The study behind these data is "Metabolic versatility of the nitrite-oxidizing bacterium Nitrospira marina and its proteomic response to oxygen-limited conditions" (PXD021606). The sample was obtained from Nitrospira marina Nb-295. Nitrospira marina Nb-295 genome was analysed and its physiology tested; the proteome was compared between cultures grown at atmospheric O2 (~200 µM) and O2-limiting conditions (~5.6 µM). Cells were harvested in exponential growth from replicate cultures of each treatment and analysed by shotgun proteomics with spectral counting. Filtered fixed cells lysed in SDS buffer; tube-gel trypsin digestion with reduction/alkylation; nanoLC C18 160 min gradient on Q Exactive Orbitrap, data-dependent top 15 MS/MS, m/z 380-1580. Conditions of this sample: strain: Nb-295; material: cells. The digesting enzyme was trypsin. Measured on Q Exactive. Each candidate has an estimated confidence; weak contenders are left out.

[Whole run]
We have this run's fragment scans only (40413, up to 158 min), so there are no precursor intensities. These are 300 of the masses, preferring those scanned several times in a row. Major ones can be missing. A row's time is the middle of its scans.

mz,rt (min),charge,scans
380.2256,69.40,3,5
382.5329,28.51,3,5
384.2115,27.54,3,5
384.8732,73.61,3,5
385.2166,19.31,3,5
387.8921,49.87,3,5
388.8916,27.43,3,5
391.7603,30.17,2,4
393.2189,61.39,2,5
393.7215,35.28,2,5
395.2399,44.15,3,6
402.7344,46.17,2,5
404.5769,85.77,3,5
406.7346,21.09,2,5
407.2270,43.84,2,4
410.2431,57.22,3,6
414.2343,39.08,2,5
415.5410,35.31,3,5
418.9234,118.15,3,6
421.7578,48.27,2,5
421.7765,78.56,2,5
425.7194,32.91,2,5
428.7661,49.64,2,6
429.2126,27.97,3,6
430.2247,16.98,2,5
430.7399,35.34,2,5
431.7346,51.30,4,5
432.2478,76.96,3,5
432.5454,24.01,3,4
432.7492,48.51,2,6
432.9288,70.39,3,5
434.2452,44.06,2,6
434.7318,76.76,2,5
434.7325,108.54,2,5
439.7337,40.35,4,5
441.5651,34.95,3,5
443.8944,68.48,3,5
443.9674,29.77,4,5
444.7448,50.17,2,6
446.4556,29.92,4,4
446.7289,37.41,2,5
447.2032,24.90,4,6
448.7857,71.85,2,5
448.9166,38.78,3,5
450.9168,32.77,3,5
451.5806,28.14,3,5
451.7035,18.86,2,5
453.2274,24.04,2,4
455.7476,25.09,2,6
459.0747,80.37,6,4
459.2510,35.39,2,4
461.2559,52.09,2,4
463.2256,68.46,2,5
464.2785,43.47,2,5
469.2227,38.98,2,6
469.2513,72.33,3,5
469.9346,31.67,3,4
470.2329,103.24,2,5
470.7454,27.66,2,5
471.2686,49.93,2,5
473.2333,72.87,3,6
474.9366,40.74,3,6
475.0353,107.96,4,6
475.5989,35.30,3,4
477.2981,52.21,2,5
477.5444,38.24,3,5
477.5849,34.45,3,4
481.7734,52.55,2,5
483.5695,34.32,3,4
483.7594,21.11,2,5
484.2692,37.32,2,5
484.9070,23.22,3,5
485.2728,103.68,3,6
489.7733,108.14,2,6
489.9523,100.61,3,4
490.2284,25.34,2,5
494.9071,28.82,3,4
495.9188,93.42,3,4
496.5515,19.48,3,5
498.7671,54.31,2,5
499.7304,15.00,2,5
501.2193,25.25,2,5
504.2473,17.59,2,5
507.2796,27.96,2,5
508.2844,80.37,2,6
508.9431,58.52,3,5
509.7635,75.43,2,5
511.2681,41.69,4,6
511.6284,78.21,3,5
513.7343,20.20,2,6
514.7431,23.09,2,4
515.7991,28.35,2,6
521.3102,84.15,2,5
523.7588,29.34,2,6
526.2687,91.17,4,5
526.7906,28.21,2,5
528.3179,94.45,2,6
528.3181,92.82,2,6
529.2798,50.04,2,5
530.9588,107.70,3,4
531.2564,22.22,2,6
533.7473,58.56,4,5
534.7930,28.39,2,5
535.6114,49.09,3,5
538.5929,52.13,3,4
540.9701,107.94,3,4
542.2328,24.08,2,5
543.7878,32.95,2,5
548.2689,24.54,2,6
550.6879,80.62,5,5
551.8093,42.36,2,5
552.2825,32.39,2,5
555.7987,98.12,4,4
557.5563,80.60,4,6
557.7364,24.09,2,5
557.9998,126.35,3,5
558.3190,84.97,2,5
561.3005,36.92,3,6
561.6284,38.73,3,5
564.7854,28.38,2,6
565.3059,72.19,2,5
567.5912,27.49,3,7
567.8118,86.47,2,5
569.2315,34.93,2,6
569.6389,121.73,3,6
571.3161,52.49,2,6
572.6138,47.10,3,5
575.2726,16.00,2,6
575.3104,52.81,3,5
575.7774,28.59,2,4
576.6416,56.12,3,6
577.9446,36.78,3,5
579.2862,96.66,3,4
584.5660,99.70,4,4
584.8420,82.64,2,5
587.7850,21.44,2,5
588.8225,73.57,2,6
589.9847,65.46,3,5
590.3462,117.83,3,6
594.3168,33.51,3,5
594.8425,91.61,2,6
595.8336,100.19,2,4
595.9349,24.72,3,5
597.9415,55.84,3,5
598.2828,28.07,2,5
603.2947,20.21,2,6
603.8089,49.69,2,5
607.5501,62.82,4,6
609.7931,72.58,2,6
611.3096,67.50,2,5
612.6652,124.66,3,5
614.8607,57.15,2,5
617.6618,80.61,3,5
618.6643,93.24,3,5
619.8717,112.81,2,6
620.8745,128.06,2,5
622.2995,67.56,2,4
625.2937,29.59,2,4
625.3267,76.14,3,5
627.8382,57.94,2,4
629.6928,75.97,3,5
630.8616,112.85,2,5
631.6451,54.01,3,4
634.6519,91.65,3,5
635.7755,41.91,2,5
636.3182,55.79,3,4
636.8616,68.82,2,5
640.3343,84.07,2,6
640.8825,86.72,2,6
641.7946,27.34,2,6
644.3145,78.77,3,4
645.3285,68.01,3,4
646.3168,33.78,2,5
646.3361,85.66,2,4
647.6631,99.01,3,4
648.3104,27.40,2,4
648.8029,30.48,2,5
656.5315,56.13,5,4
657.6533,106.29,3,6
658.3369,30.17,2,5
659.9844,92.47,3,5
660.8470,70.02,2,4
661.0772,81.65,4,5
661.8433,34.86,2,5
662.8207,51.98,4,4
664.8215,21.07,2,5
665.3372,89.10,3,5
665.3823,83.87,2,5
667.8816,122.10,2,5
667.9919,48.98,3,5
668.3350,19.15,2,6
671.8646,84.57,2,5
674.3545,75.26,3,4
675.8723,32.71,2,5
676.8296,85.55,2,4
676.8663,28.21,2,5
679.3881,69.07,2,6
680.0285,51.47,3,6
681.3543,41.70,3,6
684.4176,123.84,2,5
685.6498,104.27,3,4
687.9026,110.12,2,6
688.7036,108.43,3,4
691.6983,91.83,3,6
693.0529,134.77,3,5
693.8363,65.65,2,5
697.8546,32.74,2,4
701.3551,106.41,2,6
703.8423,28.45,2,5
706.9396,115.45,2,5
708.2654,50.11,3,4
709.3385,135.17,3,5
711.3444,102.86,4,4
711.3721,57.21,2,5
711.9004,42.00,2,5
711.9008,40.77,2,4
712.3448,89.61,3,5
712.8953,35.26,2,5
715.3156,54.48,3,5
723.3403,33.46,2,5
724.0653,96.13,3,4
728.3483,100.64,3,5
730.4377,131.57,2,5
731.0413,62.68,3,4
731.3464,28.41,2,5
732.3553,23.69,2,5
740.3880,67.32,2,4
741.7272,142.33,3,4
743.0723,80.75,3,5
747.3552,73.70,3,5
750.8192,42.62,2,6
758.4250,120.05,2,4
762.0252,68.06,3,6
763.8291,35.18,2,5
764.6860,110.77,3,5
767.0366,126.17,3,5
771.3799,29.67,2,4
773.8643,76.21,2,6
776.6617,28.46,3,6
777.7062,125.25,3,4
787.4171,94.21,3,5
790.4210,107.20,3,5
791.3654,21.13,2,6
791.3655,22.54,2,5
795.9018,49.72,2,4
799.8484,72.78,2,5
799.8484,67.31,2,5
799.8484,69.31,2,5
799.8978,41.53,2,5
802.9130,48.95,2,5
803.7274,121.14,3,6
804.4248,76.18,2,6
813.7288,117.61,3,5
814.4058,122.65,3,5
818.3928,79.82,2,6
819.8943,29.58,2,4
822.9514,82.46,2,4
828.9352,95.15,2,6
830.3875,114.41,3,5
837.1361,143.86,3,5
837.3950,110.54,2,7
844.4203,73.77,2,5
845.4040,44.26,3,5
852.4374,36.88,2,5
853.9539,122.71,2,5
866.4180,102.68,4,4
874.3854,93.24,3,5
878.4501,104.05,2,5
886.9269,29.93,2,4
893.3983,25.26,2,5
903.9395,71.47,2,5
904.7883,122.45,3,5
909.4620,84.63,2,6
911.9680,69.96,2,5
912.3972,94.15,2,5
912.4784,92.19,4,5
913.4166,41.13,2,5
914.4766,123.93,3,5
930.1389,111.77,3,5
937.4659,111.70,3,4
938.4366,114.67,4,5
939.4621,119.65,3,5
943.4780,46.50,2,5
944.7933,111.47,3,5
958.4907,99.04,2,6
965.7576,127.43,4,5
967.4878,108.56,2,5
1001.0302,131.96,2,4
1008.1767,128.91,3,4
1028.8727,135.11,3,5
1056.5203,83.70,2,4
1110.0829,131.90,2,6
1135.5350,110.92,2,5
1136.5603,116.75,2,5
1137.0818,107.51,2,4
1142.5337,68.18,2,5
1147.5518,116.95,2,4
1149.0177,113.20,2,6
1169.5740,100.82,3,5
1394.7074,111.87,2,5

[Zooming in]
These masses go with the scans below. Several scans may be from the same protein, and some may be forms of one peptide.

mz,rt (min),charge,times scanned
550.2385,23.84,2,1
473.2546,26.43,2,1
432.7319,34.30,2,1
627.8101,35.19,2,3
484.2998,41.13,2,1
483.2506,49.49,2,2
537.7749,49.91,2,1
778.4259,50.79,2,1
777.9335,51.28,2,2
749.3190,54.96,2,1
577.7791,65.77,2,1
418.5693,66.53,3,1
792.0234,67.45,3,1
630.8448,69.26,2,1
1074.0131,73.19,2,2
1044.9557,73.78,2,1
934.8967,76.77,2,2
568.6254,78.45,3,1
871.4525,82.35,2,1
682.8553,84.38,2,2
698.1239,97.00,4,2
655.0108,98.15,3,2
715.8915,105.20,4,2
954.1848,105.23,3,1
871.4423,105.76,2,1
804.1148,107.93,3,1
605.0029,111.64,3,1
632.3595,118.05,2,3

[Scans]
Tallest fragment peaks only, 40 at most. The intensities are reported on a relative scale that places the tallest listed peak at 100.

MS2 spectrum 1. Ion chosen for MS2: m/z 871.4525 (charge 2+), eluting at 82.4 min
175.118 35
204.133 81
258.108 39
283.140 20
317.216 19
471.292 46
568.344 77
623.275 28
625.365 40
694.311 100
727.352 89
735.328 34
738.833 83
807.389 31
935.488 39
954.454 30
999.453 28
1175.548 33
Assigned peaks:
204.13  y(2)
258.11  b(3)
317.22  y(3)
471.29  y(5)
568.34  y(6)
623.28  b(6)
625.37  y(7)
694.31  b(7)
807.39  b(8)
935.49  y(9)
954.45  b(9)
First choice: GEALDHAIFYGPPGLGK (confidence 99%)
From: a variant or close relative of Holliday junction branch migration complex subunit RuvB (ruvB, A0A0K2G7E4, Nitrospira moscoviensis)

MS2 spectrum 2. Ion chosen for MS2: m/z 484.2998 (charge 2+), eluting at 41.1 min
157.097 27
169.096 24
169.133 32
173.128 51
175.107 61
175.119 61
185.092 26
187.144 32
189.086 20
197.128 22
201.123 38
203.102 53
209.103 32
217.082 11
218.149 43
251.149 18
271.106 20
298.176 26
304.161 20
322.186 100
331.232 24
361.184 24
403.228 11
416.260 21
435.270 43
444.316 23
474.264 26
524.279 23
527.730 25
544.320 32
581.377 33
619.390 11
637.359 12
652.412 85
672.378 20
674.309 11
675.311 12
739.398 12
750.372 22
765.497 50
Assigned peaks:
175.11  a(2)
185.09  b(2)-18
201.12  y(2)-17
203.10  b(2)
209.10  int(AH)
218.15  y(2)
251.15  int(HI)
298.18  b(3)-18
322.19  int(IAH)
331.23  y(3)
435.27  int(IAHI)
444.32  y(4)
524.28  b(5)
581.38  y(5)
637.36  b(6)
652.41  y(6)
765.50  y(7)
First choice: TTIAHIIAK (confidence 99%)
From: Holliday junction branch migration complex subunit RuvB (ruvB, A0A0K2G7E4, Nitrospira moscoviensis)

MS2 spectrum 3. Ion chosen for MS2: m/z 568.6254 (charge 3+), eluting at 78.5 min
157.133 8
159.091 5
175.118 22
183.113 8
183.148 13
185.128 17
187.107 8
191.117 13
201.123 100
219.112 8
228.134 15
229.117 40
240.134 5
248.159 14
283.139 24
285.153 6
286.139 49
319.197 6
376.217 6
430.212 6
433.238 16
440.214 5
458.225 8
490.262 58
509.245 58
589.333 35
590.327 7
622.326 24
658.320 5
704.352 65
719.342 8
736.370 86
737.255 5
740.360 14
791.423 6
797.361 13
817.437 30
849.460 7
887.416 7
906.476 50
Assigned peaks:
157.13  a(2)
185.13  b(2)
248.16  y(2)
283.14  int(PAN)
319.20  y(3)
376.22  y(4)
433.24  y(5)
440.21  b(5)-18
458.23  b(5)
490.26  y(6)
589.33  y(7)
658.32  int(PANFLD)
704.35  y(8)
740.36  b(8)
817.44  y(9)
887.42  b(9)
First choice: LAGSEPANFLDVGGGATK (confidence 99%)
From: Succinate--CoA ligase [ADP-forming] subunit beta (sucC, D8PBJ7, Nitrospira defluvii)

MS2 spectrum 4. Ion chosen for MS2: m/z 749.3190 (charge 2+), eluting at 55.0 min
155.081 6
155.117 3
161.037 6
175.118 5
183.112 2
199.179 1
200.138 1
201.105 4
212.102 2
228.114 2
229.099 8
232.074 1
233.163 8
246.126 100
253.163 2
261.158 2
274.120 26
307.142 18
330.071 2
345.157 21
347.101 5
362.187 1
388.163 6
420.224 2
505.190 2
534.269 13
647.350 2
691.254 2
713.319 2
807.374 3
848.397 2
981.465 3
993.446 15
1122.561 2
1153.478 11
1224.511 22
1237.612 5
Assigned peaks:
232.07  int(AC[+57.0215])
246.13  a(2)
274.12  b(2)
307.14  y(2)
345.16  b(3)
388.16  int(C[+57.0215]IN)
505.19  b(4)
993.45  y(8)
1153.48  y(9)
1224.51  y(10)
First choice: C[+57.0215]IAC[+57.0215]AEC[+57.0215]INVC[+57.0215]K (confidence 75%) / other (confidence 25%)
From: Putative NADH-quinone oxidoreductase, subunit G (NITMOv2_0163, A0A0K2G6N0, Nitrospira moscoviensis), if the peptide is right

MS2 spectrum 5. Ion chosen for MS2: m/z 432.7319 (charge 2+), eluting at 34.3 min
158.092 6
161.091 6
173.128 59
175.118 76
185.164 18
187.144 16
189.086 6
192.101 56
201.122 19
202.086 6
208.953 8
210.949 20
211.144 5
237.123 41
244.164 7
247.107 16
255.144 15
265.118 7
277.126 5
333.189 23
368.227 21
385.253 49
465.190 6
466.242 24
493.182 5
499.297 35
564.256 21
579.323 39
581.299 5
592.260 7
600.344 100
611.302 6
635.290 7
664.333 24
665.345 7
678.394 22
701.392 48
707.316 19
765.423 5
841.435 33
Assigned peaks: -
First choice: unidentified

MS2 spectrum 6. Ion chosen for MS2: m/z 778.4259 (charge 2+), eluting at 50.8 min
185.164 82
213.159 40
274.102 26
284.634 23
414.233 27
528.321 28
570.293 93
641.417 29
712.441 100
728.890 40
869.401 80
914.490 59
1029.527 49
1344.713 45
Assigned peaks:
185.16  a(2)
213.16  b(2)
274.10  int(SN[+0.9840]A)
414.23  b(5)
528.32  y(4)
641.42  y(5)
712.44  y(6)
728.89  y(14)(2+)
914.49  y(8)
1029.53  y(9)
First choice: VLSGGLDSN[+0.9840]ALQRPK (confidence 98%)
From: Transcription termination factor Rho (rho, A0A0K2G8R5, Nitrospira moscoviensis)

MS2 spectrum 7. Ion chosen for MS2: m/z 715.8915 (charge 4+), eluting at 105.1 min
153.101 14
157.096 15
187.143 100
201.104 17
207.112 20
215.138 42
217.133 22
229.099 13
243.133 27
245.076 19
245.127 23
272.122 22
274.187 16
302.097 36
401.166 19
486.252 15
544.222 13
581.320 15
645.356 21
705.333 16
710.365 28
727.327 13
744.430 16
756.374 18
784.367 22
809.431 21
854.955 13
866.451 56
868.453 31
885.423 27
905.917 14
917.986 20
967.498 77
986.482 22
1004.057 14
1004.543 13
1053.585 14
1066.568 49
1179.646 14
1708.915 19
Assigned peaks:
157.10  b(2)
217.13  y(3)-17(2+)
272.12  b(3)
302.10  int(GDE)
401.17  b(4)
581.32  y(4)
710.37  y(5)
756.37  b(7)
809.43  y(6)
866.45  y(7)
967.50  y(8)
1066.57  y(9)
First choice: VGDEIEIVGLRPTQSTVVTGVEMFRK (confidence 90%)
From: Elongation factor Tu (tufB, A0A0K2G9S8, Nitrospira moscoviensis)

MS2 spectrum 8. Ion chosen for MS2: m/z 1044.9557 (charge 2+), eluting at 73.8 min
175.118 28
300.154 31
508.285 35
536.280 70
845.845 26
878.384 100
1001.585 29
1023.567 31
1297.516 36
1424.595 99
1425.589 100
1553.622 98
Assigned peaks:
175.12  y(1)
300.15  b(3)
508.29  a(5)
536.28  b(5)
845.85  y(14)(2+)
878.38  y(6)
1424.60  y(12)
1425.59  y(12) 13C
1553.62  y(13)
First choice: LGEVHEGAATMDWMEQER (confidence 90%)
From: Elongation factor G (fusA, A0A0K2G9I2, Nitrospira moscoviensis)

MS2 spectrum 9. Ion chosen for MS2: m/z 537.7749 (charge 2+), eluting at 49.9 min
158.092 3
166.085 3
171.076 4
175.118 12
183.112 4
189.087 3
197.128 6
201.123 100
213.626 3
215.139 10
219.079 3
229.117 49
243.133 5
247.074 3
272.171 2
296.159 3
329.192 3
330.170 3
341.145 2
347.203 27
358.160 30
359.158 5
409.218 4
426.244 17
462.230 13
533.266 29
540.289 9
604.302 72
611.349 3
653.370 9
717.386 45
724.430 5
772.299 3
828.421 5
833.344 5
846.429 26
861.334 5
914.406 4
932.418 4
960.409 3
Assigned peaks:
158.09  y(1)-17
175.12  y(1)
201.12  a(2)
215.14  int(LE-28)
229.12  b(2)
243.13  int(LE)
329.19  y(3)-18
347.20  y(3)
358.16  b(3)
462.23  y(4)
533.27  y(5)
604.30  y(6)
717.39  y(7)
828.42  y(8)-18
846.43  y(8)
First choice: DLELAADTAR (confidence 99%)
From: Putative peptidase (tldD, A0A0K2GAC9, Nitrospira moscoviensis)

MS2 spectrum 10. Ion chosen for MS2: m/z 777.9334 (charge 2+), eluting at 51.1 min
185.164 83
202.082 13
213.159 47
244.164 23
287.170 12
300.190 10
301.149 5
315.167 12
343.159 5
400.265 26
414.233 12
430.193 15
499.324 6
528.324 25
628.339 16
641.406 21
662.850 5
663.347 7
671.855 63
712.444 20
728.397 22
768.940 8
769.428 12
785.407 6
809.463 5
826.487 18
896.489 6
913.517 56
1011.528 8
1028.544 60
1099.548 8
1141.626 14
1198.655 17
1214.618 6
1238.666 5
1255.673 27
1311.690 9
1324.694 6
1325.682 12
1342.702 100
Compared with scan 6, this peptide measures about 0.98 Da lighter. The peaks in common include scan 6's b(2), b(5), y(4), y(5) and y(6). Shifted by that mass, divided by the ion's charge: that scan's y(8) to 913.52, y(9) to 1028.54, y(14)(2+) to 728.40.
Assigned peaks:
185.16  a(2)
202.08  int(SN)
213.16  b(2)
244.16  y(2)
300.19  b(3)
315.17  int(LSGG)
343.16  int(GGLD)
400.27  y(3)
414.23  b(5)
430.19  int(LDSN)
528.32  y(4)
628.34  y(12)(2+)
641.41  y(5)
662.85  y(13)-18(2+)
663.35  y(13)-17(2+)
671.86  y(13)(2+)
712.44  y(6)
728.40  y(14)(2+)
809.46  y(7)-17
826.49  y(7)
896.49  y(8)-17
913.52  y(8)
1028.54  y(9)
1141.63  y(10)
1198.66  y(11)
1255.67  y(12)
1311.69  b(13)
1324.69  y(13)-18
1325.68  y(13)-17
1342.70  y(13)
First choice: VLSGGLDSNALQRPK (confidence 99%)
From: Transcription termination factor Rho (rho, A0A0K2G8R5, Nitrospira moscoviensis)

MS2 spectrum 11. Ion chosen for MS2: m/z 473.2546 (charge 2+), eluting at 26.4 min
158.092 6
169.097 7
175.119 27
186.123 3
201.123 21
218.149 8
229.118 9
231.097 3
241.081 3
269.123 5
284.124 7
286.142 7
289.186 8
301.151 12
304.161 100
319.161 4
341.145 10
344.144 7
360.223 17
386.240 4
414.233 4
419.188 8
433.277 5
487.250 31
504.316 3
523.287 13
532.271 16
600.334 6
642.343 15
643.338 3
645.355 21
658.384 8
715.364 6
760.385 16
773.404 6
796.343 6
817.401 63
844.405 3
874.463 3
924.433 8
Assigned peaks:
158.09  y(1)-17
169.10  b(2)-17
175.12  y(1)
186.12  b(2)
201.12  int(DI-28)
229.12  int(DI)
284.12  b(3)-17
301.15  b(3)
304.16  y(2)
386.24  a(4)
414.23  b(4)
419.19  y(3)
532.27  y(4)
642.34  b(6)
645.36  y(5)
760.39  y(6)
817.40  y(7)
First choice: KGDILDER (confidence 99%)
From: Uncharacterized protein (NIDE0247, D8P9W9, Nitrospira defluvii)

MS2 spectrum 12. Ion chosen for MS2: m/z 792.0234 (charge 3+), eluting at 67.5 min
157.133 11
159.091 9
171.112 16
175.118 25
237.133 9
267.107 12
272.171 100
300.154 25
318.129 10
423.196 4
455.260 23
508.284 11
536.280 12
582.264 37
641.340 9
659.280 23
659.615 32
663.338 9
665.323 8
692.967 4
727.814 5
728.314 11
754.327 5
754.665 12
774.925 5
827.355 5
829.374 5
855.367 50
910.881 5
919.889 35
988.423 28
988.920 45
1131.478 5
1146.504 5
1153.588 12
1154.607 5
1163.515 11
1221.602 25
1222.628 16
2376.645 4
Against scan 8, the neutral mass is about 285.15 Da heavier. Shared peaks include scan 8's b(3), b(5) and y(1). Moved by the same mass, divided by the ion's charge: scan 8's y(6) to 1163.52 (y(8) here), y(14)(2+) to 988.42 (y(16)(2+) here).
Assigned peaks:
159.09  W immonium
171.11  b(2)
175.12  y(1)
300.15  b(3)
423.20  int(GEVH)
508.28  a(5)
536.28  b(5)
582.26  y(8)(2+)
665.32  b(6)
754.33  y(19)(3+)
754.67  y(19)(3+) 13C
829.37  y(6)-17
855.37  y(14)(2+)
910.88  y(15)-18(2+)
919.89  y(15)(2+)
988.42  y(16)(2+)
988.92  y(16)(2+) 13C
1146.50  y(8)-17
1163.52  y(8)
First choice: LGEVHEGAATMDWMEQERER (confidence 90%)
From: Elongation factor G (fusA, A0A0K2G9I2, Nitrospira moscoviensis)

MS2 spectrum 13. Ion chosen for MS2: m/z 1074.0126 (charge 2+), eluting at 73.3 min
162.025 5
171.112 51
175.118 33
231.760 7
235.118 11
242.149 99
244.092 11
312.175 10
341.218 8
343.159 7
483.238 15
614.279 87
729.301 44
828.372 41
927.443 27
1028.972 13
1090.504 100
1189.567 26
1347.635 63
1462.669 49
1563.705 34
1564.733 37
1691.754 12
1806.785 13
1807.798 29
Assigned peaks: -
First choice: none found

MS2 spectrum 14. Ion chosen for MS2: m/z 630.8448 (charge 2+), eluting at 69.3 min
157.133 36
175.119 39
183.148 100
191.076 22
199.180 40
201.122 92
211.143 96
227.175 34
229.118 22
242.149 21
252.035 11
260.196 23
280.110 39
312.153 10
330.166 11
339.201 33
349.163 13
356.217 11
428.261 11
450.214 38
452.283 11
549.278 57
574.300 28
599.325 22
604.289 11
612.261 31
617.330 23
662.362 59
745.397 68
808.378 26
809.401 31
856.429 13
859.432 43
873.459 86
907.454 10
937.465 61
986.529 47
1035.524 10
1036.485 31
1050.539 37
Assigned peaks:
175.12  y(1)
183.15  a(2)
201.12  int(VT)
211.14  b(2)
242.15  int(IQ)
339.20  int(PIQ)
349.16  y(2)
450.21  y(3)
452.28  b(4)
549.28  y(4)
574.30  y(9)(2+)
599.33  b(5)
662.36  y(5)
745.40  y(6)-64
809.40  y(6)
873.46  y(7)-64
937.47  y(7)
1050.54  y(8)
First choice: LPIQM[+15.9949]IVTC[+71.0371]R (confidence 90%)
From: Pyruvate:ferredoxin oxidoreductase, alpha subunit (NSPZN2_10338, A0ABM8QEV7, Nitrospira defluvii)

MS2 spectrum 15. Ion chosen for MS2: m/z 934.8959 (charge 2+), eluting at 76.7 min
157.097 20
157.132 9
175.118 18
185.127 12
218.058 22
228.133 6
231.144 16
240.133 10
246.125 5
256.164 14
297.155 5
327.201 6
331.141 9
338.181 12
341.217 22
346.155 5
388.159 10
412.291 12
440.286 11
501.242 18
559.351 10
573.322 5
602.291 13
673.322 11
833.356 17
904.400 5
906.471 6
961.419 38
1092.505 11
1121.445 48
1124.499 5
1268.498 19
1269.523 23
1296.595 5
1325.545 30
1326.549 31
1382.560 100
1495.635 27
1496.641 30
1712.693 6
Assigned peaks:
157.10  b(2)
175.12  y(1)
218.06  int(GC[+57.0215])
228.13  int(LGG)
331.14  int(GC[+57.0215]L)
338.18  y(2)
501.24  y(3)
602.29  y(4)
673.32  y(5)
833.36  y(6)
904.40  y(7)
961.42  y(8)
1121.45  y(9)
1268.50  y(10)
1325.55  y(11)
1326.55  y(11) 13C
1382.56  y(12)
1495.64  y(13)
1496.64  y(13) 13C
1712.69  y(15)
First choice: GVGC[+57.0215]LGGFC[+57.0215]GAC[+57.0215]ATYYR (confidence 99%)
From: Ferredoxin (NITMOv2_0694, A0A0K2G870, Nitrospira moscoviensis)

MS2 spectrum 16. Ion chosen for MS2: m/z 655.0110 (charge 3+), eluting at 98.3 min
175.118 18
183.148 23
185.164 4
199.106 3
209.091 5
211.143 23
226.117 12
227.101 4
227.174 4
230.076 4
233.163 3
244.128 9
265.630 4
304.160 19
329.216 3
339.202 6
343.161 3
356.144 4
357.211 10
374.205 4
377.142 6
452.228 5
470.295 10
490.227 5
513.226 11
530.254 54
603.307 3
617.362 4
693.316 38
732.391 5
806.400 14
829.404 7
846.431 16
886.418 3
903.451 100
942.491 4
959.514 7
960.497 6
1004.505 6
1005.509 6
Assigned peaks:
175.12  y(1)
183.15  int(PL-28)
199.11  int(TP)
211.14  int(PL)
226.12  b(2)-18
227.10  b(2)-17
227.17  int(IL)
230.08  int(DN)
244.13  b(2)
265.63  y(4)(2+)
304.16  y(2)
329.22  a(3)
339.20  b(3)-18
343.16  int(DNL)
356.14  int(PEE)
357.21  b(3)
374.21  int(PLY)
377.14  int(FDN)
452.23  y(7)(2+)
470.30  b(4)
490.23  int(LFDN)
513.23  y(4)-17
530.25  y(4)
617.36  b(5)
693.32  y(5)
732.39  b(6)
806.40  y(6)
829.40  b(7)-17
846.43  b(7)
886.42  y(7)-17
903.45  y(7)
942.49  b(8)-17
959.51  b(8)
1004.51  y(8)
1005.51  y(8) 13C
First choice: DKILFDNLTPLYPEER (confidence 99%)
From: Transcription termination factor Rho (rho, A0A0K2G8R5, Nitrospira moscoviensis)

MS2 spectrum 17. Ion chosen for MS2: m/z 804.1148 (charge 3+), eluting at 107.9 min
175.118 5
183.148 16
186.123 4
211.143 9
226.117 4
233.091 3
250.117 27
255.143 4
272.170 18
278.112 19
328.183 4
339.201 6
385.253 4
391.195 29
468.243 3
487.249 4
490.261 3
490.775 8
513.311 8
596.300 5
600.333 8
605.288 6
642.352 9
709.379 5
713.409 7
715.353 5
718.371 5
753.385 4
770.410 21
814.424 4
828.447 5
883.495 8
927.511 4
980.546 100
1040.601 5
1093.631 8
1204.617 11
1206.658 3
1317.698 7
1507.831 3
Assigned peaks:
175.12  y(1)
183.15  int(LP-28)
186.12  int(GK)
211.14  int(LP)
250.12  a(2)
255.14  y(2)-17
272.17  y(2)
278.11  b(2)
328.18  int(LVD)
339.20  int(PIQ)
385.25  y(3)
391.20  b(3)
468.24  int(PIQE)
490.26  b(4)
490.78  y(8)(2+)
513.31  y(4)
596.30  int(PIQEQ)
605.29  b(5)
642.35  y(5)
709.38  int(PIQEQI)
718.37  b(6)
753.39  y(6)-17
770.41  y(6)
883.50  y(7)
980.55  y(8)
1093.63  y(9)
1204.62  b(11)
1317.70  b(12)
1507.83  y(13)
First choice: NYLVDLGKTEAILPIQEQIPR (confidence 99%)
From: Transcription termination/antitermination protein NusA (nusA, A0A0K2GIS2, Nitrospira moscoviensis)

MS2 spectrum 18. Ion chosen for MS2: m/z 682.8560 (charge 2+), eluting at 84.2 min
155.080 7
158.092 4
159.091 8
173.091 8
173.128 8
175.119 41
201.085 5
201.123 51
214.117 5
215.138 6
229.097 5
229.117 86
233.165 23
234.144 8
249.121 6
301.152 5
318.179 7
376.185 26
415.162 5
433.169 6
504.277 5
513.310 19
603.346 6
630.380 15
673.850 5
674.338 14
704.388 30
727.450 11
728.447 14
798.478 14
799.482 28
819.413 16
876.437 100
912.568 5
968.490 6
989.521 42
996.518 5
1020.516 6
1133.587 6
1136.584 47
Assigned peaks:
158.09  y(1)-17
175.12  y(1)
201.12  a(2)
229.12  b(2)
318.18  int(FLG)
376.19  b(3)
504.28  y(4)
603.35  y(5)
673.85  prec-18(2+)
674.34  prec-17(2+)
704.39  y(6)
819.41  y(7)
876.44  y(8)
989.52  y(9)
1136.58  y(10)
First choice: VEFLGDTVESIR (confidence 99%)
From: Transcription-repair-coupling factor (mfd, A0A0K2GJ73, Nitrospira moscoviensis)

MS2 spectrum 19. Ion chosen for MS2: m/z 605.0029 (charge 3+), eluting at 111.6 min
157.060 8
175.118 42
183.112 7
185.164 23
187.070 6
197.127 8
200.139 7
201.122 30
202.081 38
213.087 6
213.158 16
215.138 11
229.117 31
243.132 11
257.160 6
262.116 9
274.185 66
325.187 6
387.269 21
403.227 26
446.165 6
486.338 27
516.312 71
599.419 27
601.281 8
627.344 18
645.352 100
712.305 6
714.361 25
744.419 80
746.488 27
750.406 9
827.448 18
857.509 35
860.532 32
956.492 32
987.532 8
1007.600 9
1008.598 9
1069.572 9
Assigned peaks: -
First choice: no peptide assigned

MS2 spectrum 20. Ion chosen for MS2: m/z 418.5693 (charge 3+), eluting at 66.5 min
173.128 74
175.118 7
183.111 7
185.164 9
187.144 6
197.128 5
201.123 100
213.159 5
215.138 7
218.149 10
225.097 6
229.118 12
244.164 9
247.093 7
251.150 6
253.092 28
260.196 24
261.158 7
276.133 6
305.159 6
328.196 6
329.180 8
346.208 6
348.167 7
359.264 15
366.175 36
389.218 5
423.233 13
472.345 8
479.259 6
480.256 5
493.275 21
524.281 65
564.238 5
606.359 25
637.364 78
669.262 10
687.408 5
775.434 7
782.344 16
Assigned peaks:
201.12  a(2)
229.12  b(2)
260.20  y(2)
348.17  b(3)-18
359.26  y(3)
366.18  b(3)
472.35  y(4)
479.26  b(4)
775.43  y(6)
782.34  b(6)
First choice: LDHIC[+71.0371]EIVLK (confidence 75%) / other (confidence 25%)
From: Putative Aldolase, class II (NIDE0966, D8PBW9, Nitrospira defluvii), if the peptide is right

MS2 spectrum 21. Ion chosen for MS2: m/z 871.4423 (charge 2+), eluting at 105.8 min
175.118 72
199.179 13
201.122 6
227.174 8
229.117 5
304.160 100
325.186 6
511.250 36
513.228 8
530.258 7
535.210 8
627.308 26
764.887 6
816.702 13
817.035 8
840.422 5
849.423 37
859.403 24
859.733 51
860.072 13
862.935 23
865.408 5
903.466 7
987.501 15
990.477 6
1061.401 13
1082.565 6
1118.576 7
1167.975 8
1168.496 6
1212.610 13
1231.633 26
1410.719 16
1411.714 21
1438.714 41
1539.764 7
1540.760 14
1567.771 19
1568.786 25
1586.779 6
Assigned peaks:
175.12  y(1)
199.18  a(2)
227.17  b(2)
304.16  y(2)
511.25  b(4)
513.23  y(4)-17
530.26  y(4)
862.94  prec-17(2+)
903.47  y(7)
1212.61  b(10)
1231.63  y(10)
1410.72  a(12)
1411.71  a(12) 13C
1438.71  b(12)
1539.76  a(13)
1540.76  a(13) 13C
1567.77  b(13)
1568.79  b(13) 13C
First choice: ILFDNLTPLYPEER + a sodium ion in place of a proton (+21.982 Da) (site open) (confidence 25%) / other (confidence 75%)
From: Transcription termination factor Rho (rho, A0A0K2G8R5, Nitrospira moscoviensis), if the peptide is right

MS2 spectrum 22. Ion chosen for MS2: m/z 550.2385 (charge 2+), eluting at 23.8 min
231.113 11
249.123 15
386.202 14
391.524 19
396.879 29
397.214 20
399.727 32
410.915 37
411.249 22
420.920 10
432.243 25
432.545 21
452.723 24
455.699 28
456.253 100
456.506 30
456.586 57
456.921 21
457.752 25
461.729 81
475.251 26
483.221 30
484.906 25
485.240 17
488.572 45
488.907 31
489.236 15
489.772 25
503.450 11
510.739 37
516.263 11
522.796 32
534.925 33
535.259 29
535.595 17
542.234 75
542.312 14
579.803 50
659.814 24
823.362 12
Assigned peaks: -
First choice: no reliable match

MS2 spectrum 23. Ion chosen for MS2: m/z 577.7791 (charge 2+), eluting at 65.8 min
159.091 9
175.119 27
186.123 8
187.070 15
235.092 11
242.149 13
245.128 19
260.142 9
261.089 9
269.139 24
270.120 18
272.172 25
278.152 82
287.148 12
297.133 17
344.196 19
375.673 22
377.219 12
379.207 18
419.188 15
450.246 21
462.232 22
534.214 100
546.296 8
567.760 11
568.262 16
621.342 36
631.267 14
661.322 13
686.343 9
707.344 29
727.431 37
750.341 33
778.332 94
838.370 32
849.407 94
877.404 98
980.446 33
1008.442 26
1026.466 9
Assigned peaks:
235.09  a(2)
245.13  int(PF)
260.14  y(2)-18
278.15  y(2)
344.20  int(PFV)
377.22  y(3)
419.19  b(3)
534.21  b(4)
621.34  y(5)
631.27  b(5)
750.34  a(6)
778.33  b(6)
849.41  a(7)
877.40  b(7)
980.45  a(8)
1008.44  b(8)
First choice: MMRDPFVMK (confidence 98%)
From: Pyruvate:ferredoxin oxidoreductase, alpha subunit (NSPZN2_10338, A0ABM8QEV7, Nitrospira defluvii)

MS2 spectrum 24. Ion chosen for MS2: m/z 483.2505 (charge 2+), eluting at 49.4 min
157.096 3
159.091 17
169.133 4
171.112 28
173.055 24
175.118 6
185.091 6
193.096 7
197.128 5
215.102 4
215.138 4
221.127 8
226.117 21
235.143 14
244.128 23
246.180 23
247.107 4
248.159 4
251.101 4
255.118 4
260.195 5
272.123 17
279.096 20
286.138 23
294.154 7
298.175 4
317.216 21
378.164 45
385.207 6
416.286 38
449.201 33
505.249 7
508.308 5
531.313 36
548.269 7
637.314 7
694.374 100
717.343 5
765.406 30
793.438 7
Assigned peaks:
157.10  int(GV)
171.11  int(VA)
173.06  b(2)
215.10  int(DV)
244.13  a(3)
246.18  y(2)
251.10  int(YD-28)
272.12  b(3)
279.10  int(YD)
286.14  int(DVA)
317.22  y(3)
378.16  int(VYD)
385.21  int(DVAV)
416.29  y(4)
449.20  int(YDVA)
531.31  y(5)
694.37  y(6)
793.44  y(7)
First choice: DGVYDVAVK (confidence 99%)
From: Radical SAM protein (NITMOv2_0728, A0A0K2G8I2, Nitrospira moscoviensis)

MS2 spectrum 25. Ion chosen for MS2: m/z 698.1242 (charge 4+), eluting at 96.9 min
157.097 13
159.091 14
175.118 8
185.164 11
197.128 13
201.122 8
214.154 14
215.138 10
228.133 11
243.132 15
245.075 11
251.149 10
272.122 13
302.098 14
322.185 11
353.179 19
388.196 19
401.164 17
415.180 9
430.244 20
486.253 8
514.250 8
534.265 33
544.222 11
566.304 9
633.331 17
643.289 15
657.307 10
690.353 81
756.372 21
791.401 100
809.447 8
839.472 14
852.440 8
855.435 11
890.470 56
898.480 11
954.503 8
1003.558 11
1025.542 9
Assigned peaks:
302.10  b(3)
415.18  b(4)
544.22  b(5)
657.31  b(6)
756.37  b(7)
First choice: GDEIEIVGLRPTQTTIVTGVEMFRK (confidence 60%) / other (confidence 40%)
From: a variant or close relative of Elongation factor Tu (tufB, A0A0K2G9S8, Nitrospira moscoviensis), if the peptide is right

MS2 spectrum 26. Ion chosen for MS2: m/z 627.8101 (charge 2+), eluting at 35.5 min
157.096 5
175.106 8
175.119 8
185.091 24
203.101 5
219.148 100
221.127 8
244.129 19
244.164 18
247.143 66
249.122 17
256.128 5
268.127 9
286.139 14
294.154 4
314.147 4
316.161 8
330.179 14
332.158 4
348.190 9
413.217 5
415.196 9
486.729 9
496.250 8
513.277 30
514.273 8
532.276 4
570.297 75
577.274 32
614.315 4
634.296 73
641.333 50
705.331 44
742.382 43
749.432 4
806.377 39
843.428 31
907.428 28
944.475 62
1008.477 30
Assigned peaks:
175.11  int(TT-28)
175.12  y(1)
185.09  int(TT-18)
203.10  int(TT)
219.15  a(2)
221.13  int(FT-28)
247.14  b(2)
249.12  int(FT)
256.13  int(PGT)
330.18  b(3)-18
348.19  b(3)
513.28  y(5)-64
532.28  b(5)-18
570.30  y(6)-64
577.27  y(5)
634.30  y(6)
641.33  y(7)-64
705.33  y(7)
742.38  y(8)-64
806.38  y(8)
843.43  y(9)-64
907.43  y(9)
944.48  y(10)-64
1008.48  y(10)
First choice: VFTTTAGPGTM[+15.9949]R (confidence 95%)
From: Pyruvate:ferredoxin oxidoreductase, alpha subunit (NSPZN2_10338, A0ABM8QEV7, Nitrospira defluvii)

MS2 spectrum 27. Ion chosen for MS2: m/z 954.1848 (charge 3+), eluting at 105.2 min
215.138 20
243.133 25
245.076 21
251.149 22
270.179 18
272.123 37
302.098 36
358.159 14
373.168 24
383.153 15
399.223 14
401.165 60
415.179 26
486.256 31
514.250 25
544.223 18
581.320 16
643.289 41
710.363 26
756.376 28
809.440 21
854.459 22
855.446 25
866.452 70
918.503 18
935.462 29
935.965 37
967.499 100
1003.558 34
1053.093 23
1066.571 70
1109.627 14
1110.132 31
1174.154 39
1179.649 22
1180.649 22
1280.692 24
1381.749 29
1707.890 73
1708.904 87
Same neutral mass as scan 7, at another charge and at about the same time. Shared peaks include scan 7's b(4), b(7), y(4), y(5), y(6), y(7), y(8) and y(9).
Assigned peaks:
215.14  int(EI-28)
243.13  int(EI)
245.08  int(DE)
270.18  int(IVG)
272.12  b(3)
302.10  int(GDE)
358.16  int(DEI)
383.15  b(4)-18
399.22  int(EIVG)
401.17  b(4)
415.18  int(GDEI)
486.26  a(5)
514.25  b(5)
581.32  y(4)
643.29  b(6)
710.36  y(5)
756.38  b(7)
809.44  y(6)
855.45  b(8)
866.45  y(7)
918.50  y(16)(2+)
967.50  y(8)
1003.56  y(18)(2+)
1053.09  y(19)(2+)
1066.57  y(9)
1109.63  y(20)(2+)
1110.13  y(20)(2+) 13C
1174.15  y(21)(2+)
First choice: VGDEIEIVGLRPTQSTVVTGVEMFRK (confidence 90%)
From: Elongation factor Tu (tufB, A0A0K2G9S8, Nitrospira moscoviensis)

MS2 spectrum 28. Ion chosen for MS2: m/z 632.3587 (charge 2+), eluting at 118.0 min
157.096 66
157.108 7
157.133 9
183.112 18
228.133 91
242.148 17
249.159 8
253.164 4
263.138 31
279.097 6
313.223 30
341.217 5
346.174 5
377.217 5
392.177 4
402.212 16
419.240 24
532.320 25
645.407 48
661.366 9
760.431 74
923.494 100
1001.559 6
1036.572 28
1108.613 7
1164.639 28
Assigned peaks:
157.10  b(2)
228.13  b(3)
242.15  int(GAL)
263.14  y(2)
279.10  int(YD)
313.22  a(4)
341.22  b(4)
392.18  int(LYD)
402.21  y(3)-17
419.24  y(3)
532.32  y(4)
645.41  y(5)
760.43  y(6)
923.49  y(7)
1036.57  y(8)
1164.64  y(10)
First choice: VGALYDLLRPF (confidence 99%)
From: Bifunctional chorismate mutase/prephenate dehydratase (pheA, A0A0K2G777, Nitrospira moscoviensis)

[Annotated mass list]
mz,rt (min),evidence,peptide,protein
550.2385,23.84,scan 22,unknown,-
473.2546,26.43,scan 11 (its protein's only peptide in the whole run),KGDILDER,Uncharacterized protein (D8P9W9) (rests on one peptide)
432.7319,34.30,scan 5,unknown,-
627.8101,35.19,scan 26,VFTTTAGPGTM[+15.9949]R,"Pyruvate:ferredoxin oxidoreductase, alpha subunit (A0ABM8QEV7)"
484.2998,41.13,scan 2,TTIAHIIAK,ruvB
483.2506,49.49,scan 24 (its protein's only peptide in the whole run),DGVYDVAVK,Radical SAM protein (A0A0K2G8I2) (rests on one peptide)
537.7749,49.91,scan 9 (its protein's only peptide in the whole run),DLELAADTAR,tldD (rests on one peptide)
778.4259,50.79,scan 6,VLSGGLDSN[+0.9840]ALQRPK,rho
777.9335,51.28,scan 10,VLSGGLDSNALQRPK,rho
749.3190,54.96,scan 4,C[+57.0215]IAC[+57.0215]AEC[+57.0215]INVC[+57.0215]K (uncertain),"Putative NADH-quinone oxidoreductase, subunit G (A0A0K2G6N0), if the peptide is right"
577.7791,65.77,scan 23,MMRDPFVMK,"Pyruvate:ferredoxin oxidoreductase, alpha subunit (A0ABM8QEV7)"
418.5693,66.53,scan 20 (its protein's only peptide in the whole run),LDHIC[+71.0371]EIVLK (uncertain),"Putative Aldolase, class II (D8PBW9), if the peptide is right (rests on one peptide)"
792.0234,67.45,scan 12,LGEVHEGAATMDWMEQERER,fusA
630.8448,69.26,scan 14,LPIQM[+15.9949]IVTC[+71.0371]R,"Pyruvate:ferredoxin oxidoreductase, alpha subunit (A0ABM8QEV7)"
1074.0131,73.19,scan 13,unknown,-
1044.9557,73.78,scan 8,LGEVHEGAATMDWMEQER,fusA
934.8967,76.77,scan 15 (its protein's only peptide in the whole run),GVGC[+57.0215]LGGFC[+57.0215]GAC[+57.0215]ATYYR,Ferredoxin (A0A0K2G870) (rests on one peptide)
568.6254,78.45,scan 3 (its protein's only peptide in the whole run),LAGSEPANFLDVGGGATK,sucC (rests on one peptide)
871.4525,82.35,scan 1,GEALDHAIFYGPPGLGK,a variant or close relative of ruvB
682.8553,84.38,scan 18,VEFLGDTVESIR,mfd
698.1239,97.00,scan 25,GDEIEIVGLRPTQTTIVTGVEMFRK (uncertain),"a variant or close relative of tufB, if the peptide is right"
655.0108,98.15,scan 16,DKILFDNLTPLYPEER,rho
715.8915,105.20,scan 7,VGDEIEIVGLRPTQSTVVTGVEMFRK,tufB
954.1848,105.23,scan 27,VGDEIEIVGLRPTQSTVVTGVEMFRK,tufB
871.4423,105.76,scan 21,ILFDNLTPLYPEER with a sodium ion in place of a proton (+21.982 Da); the site is not settled (only a guess),"rho, if the peptide is right"
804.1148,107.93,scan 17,NYLVDLGKTEAILPIQEQIPR,nusA
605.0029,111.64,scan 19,unknown,-
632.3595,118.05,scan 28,VGALYDLLRPF,pheA

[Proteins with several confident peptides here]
- Scans 1 and 2: 2 peptides of Holliday junction branch migration complex subunit RuvB (ruvB, A0A0K2G7E4, Nitrospira moscoviensis) or of its close relatives.
- Scans 6, 10 and 16: 2 peptides of Transcription termination factor Rho (rho, A0A0K2G8R5, Nitrospira moscoviensis). These scans cover residues 137-152 and 289-303 of its 423 residues. Scan 21 may belong here too.
- Scans 8 and 12: 2 peptides of Elongation factor G (fusA, A0A0K2G9I2, Nitrospira moscoviensis). These scans cover residues 40-59 of its 693 residues.
- Scans 14, 23 and 26: 3 peptides of Pyruvate:ferredoxin oxidoreductase, alpha subunit (NSPZN2_10338, A0ABM8QEV7, Nitrospira defluvii). These scans cover residues 103-114, 127-136 and 237-245 of its 403 residues.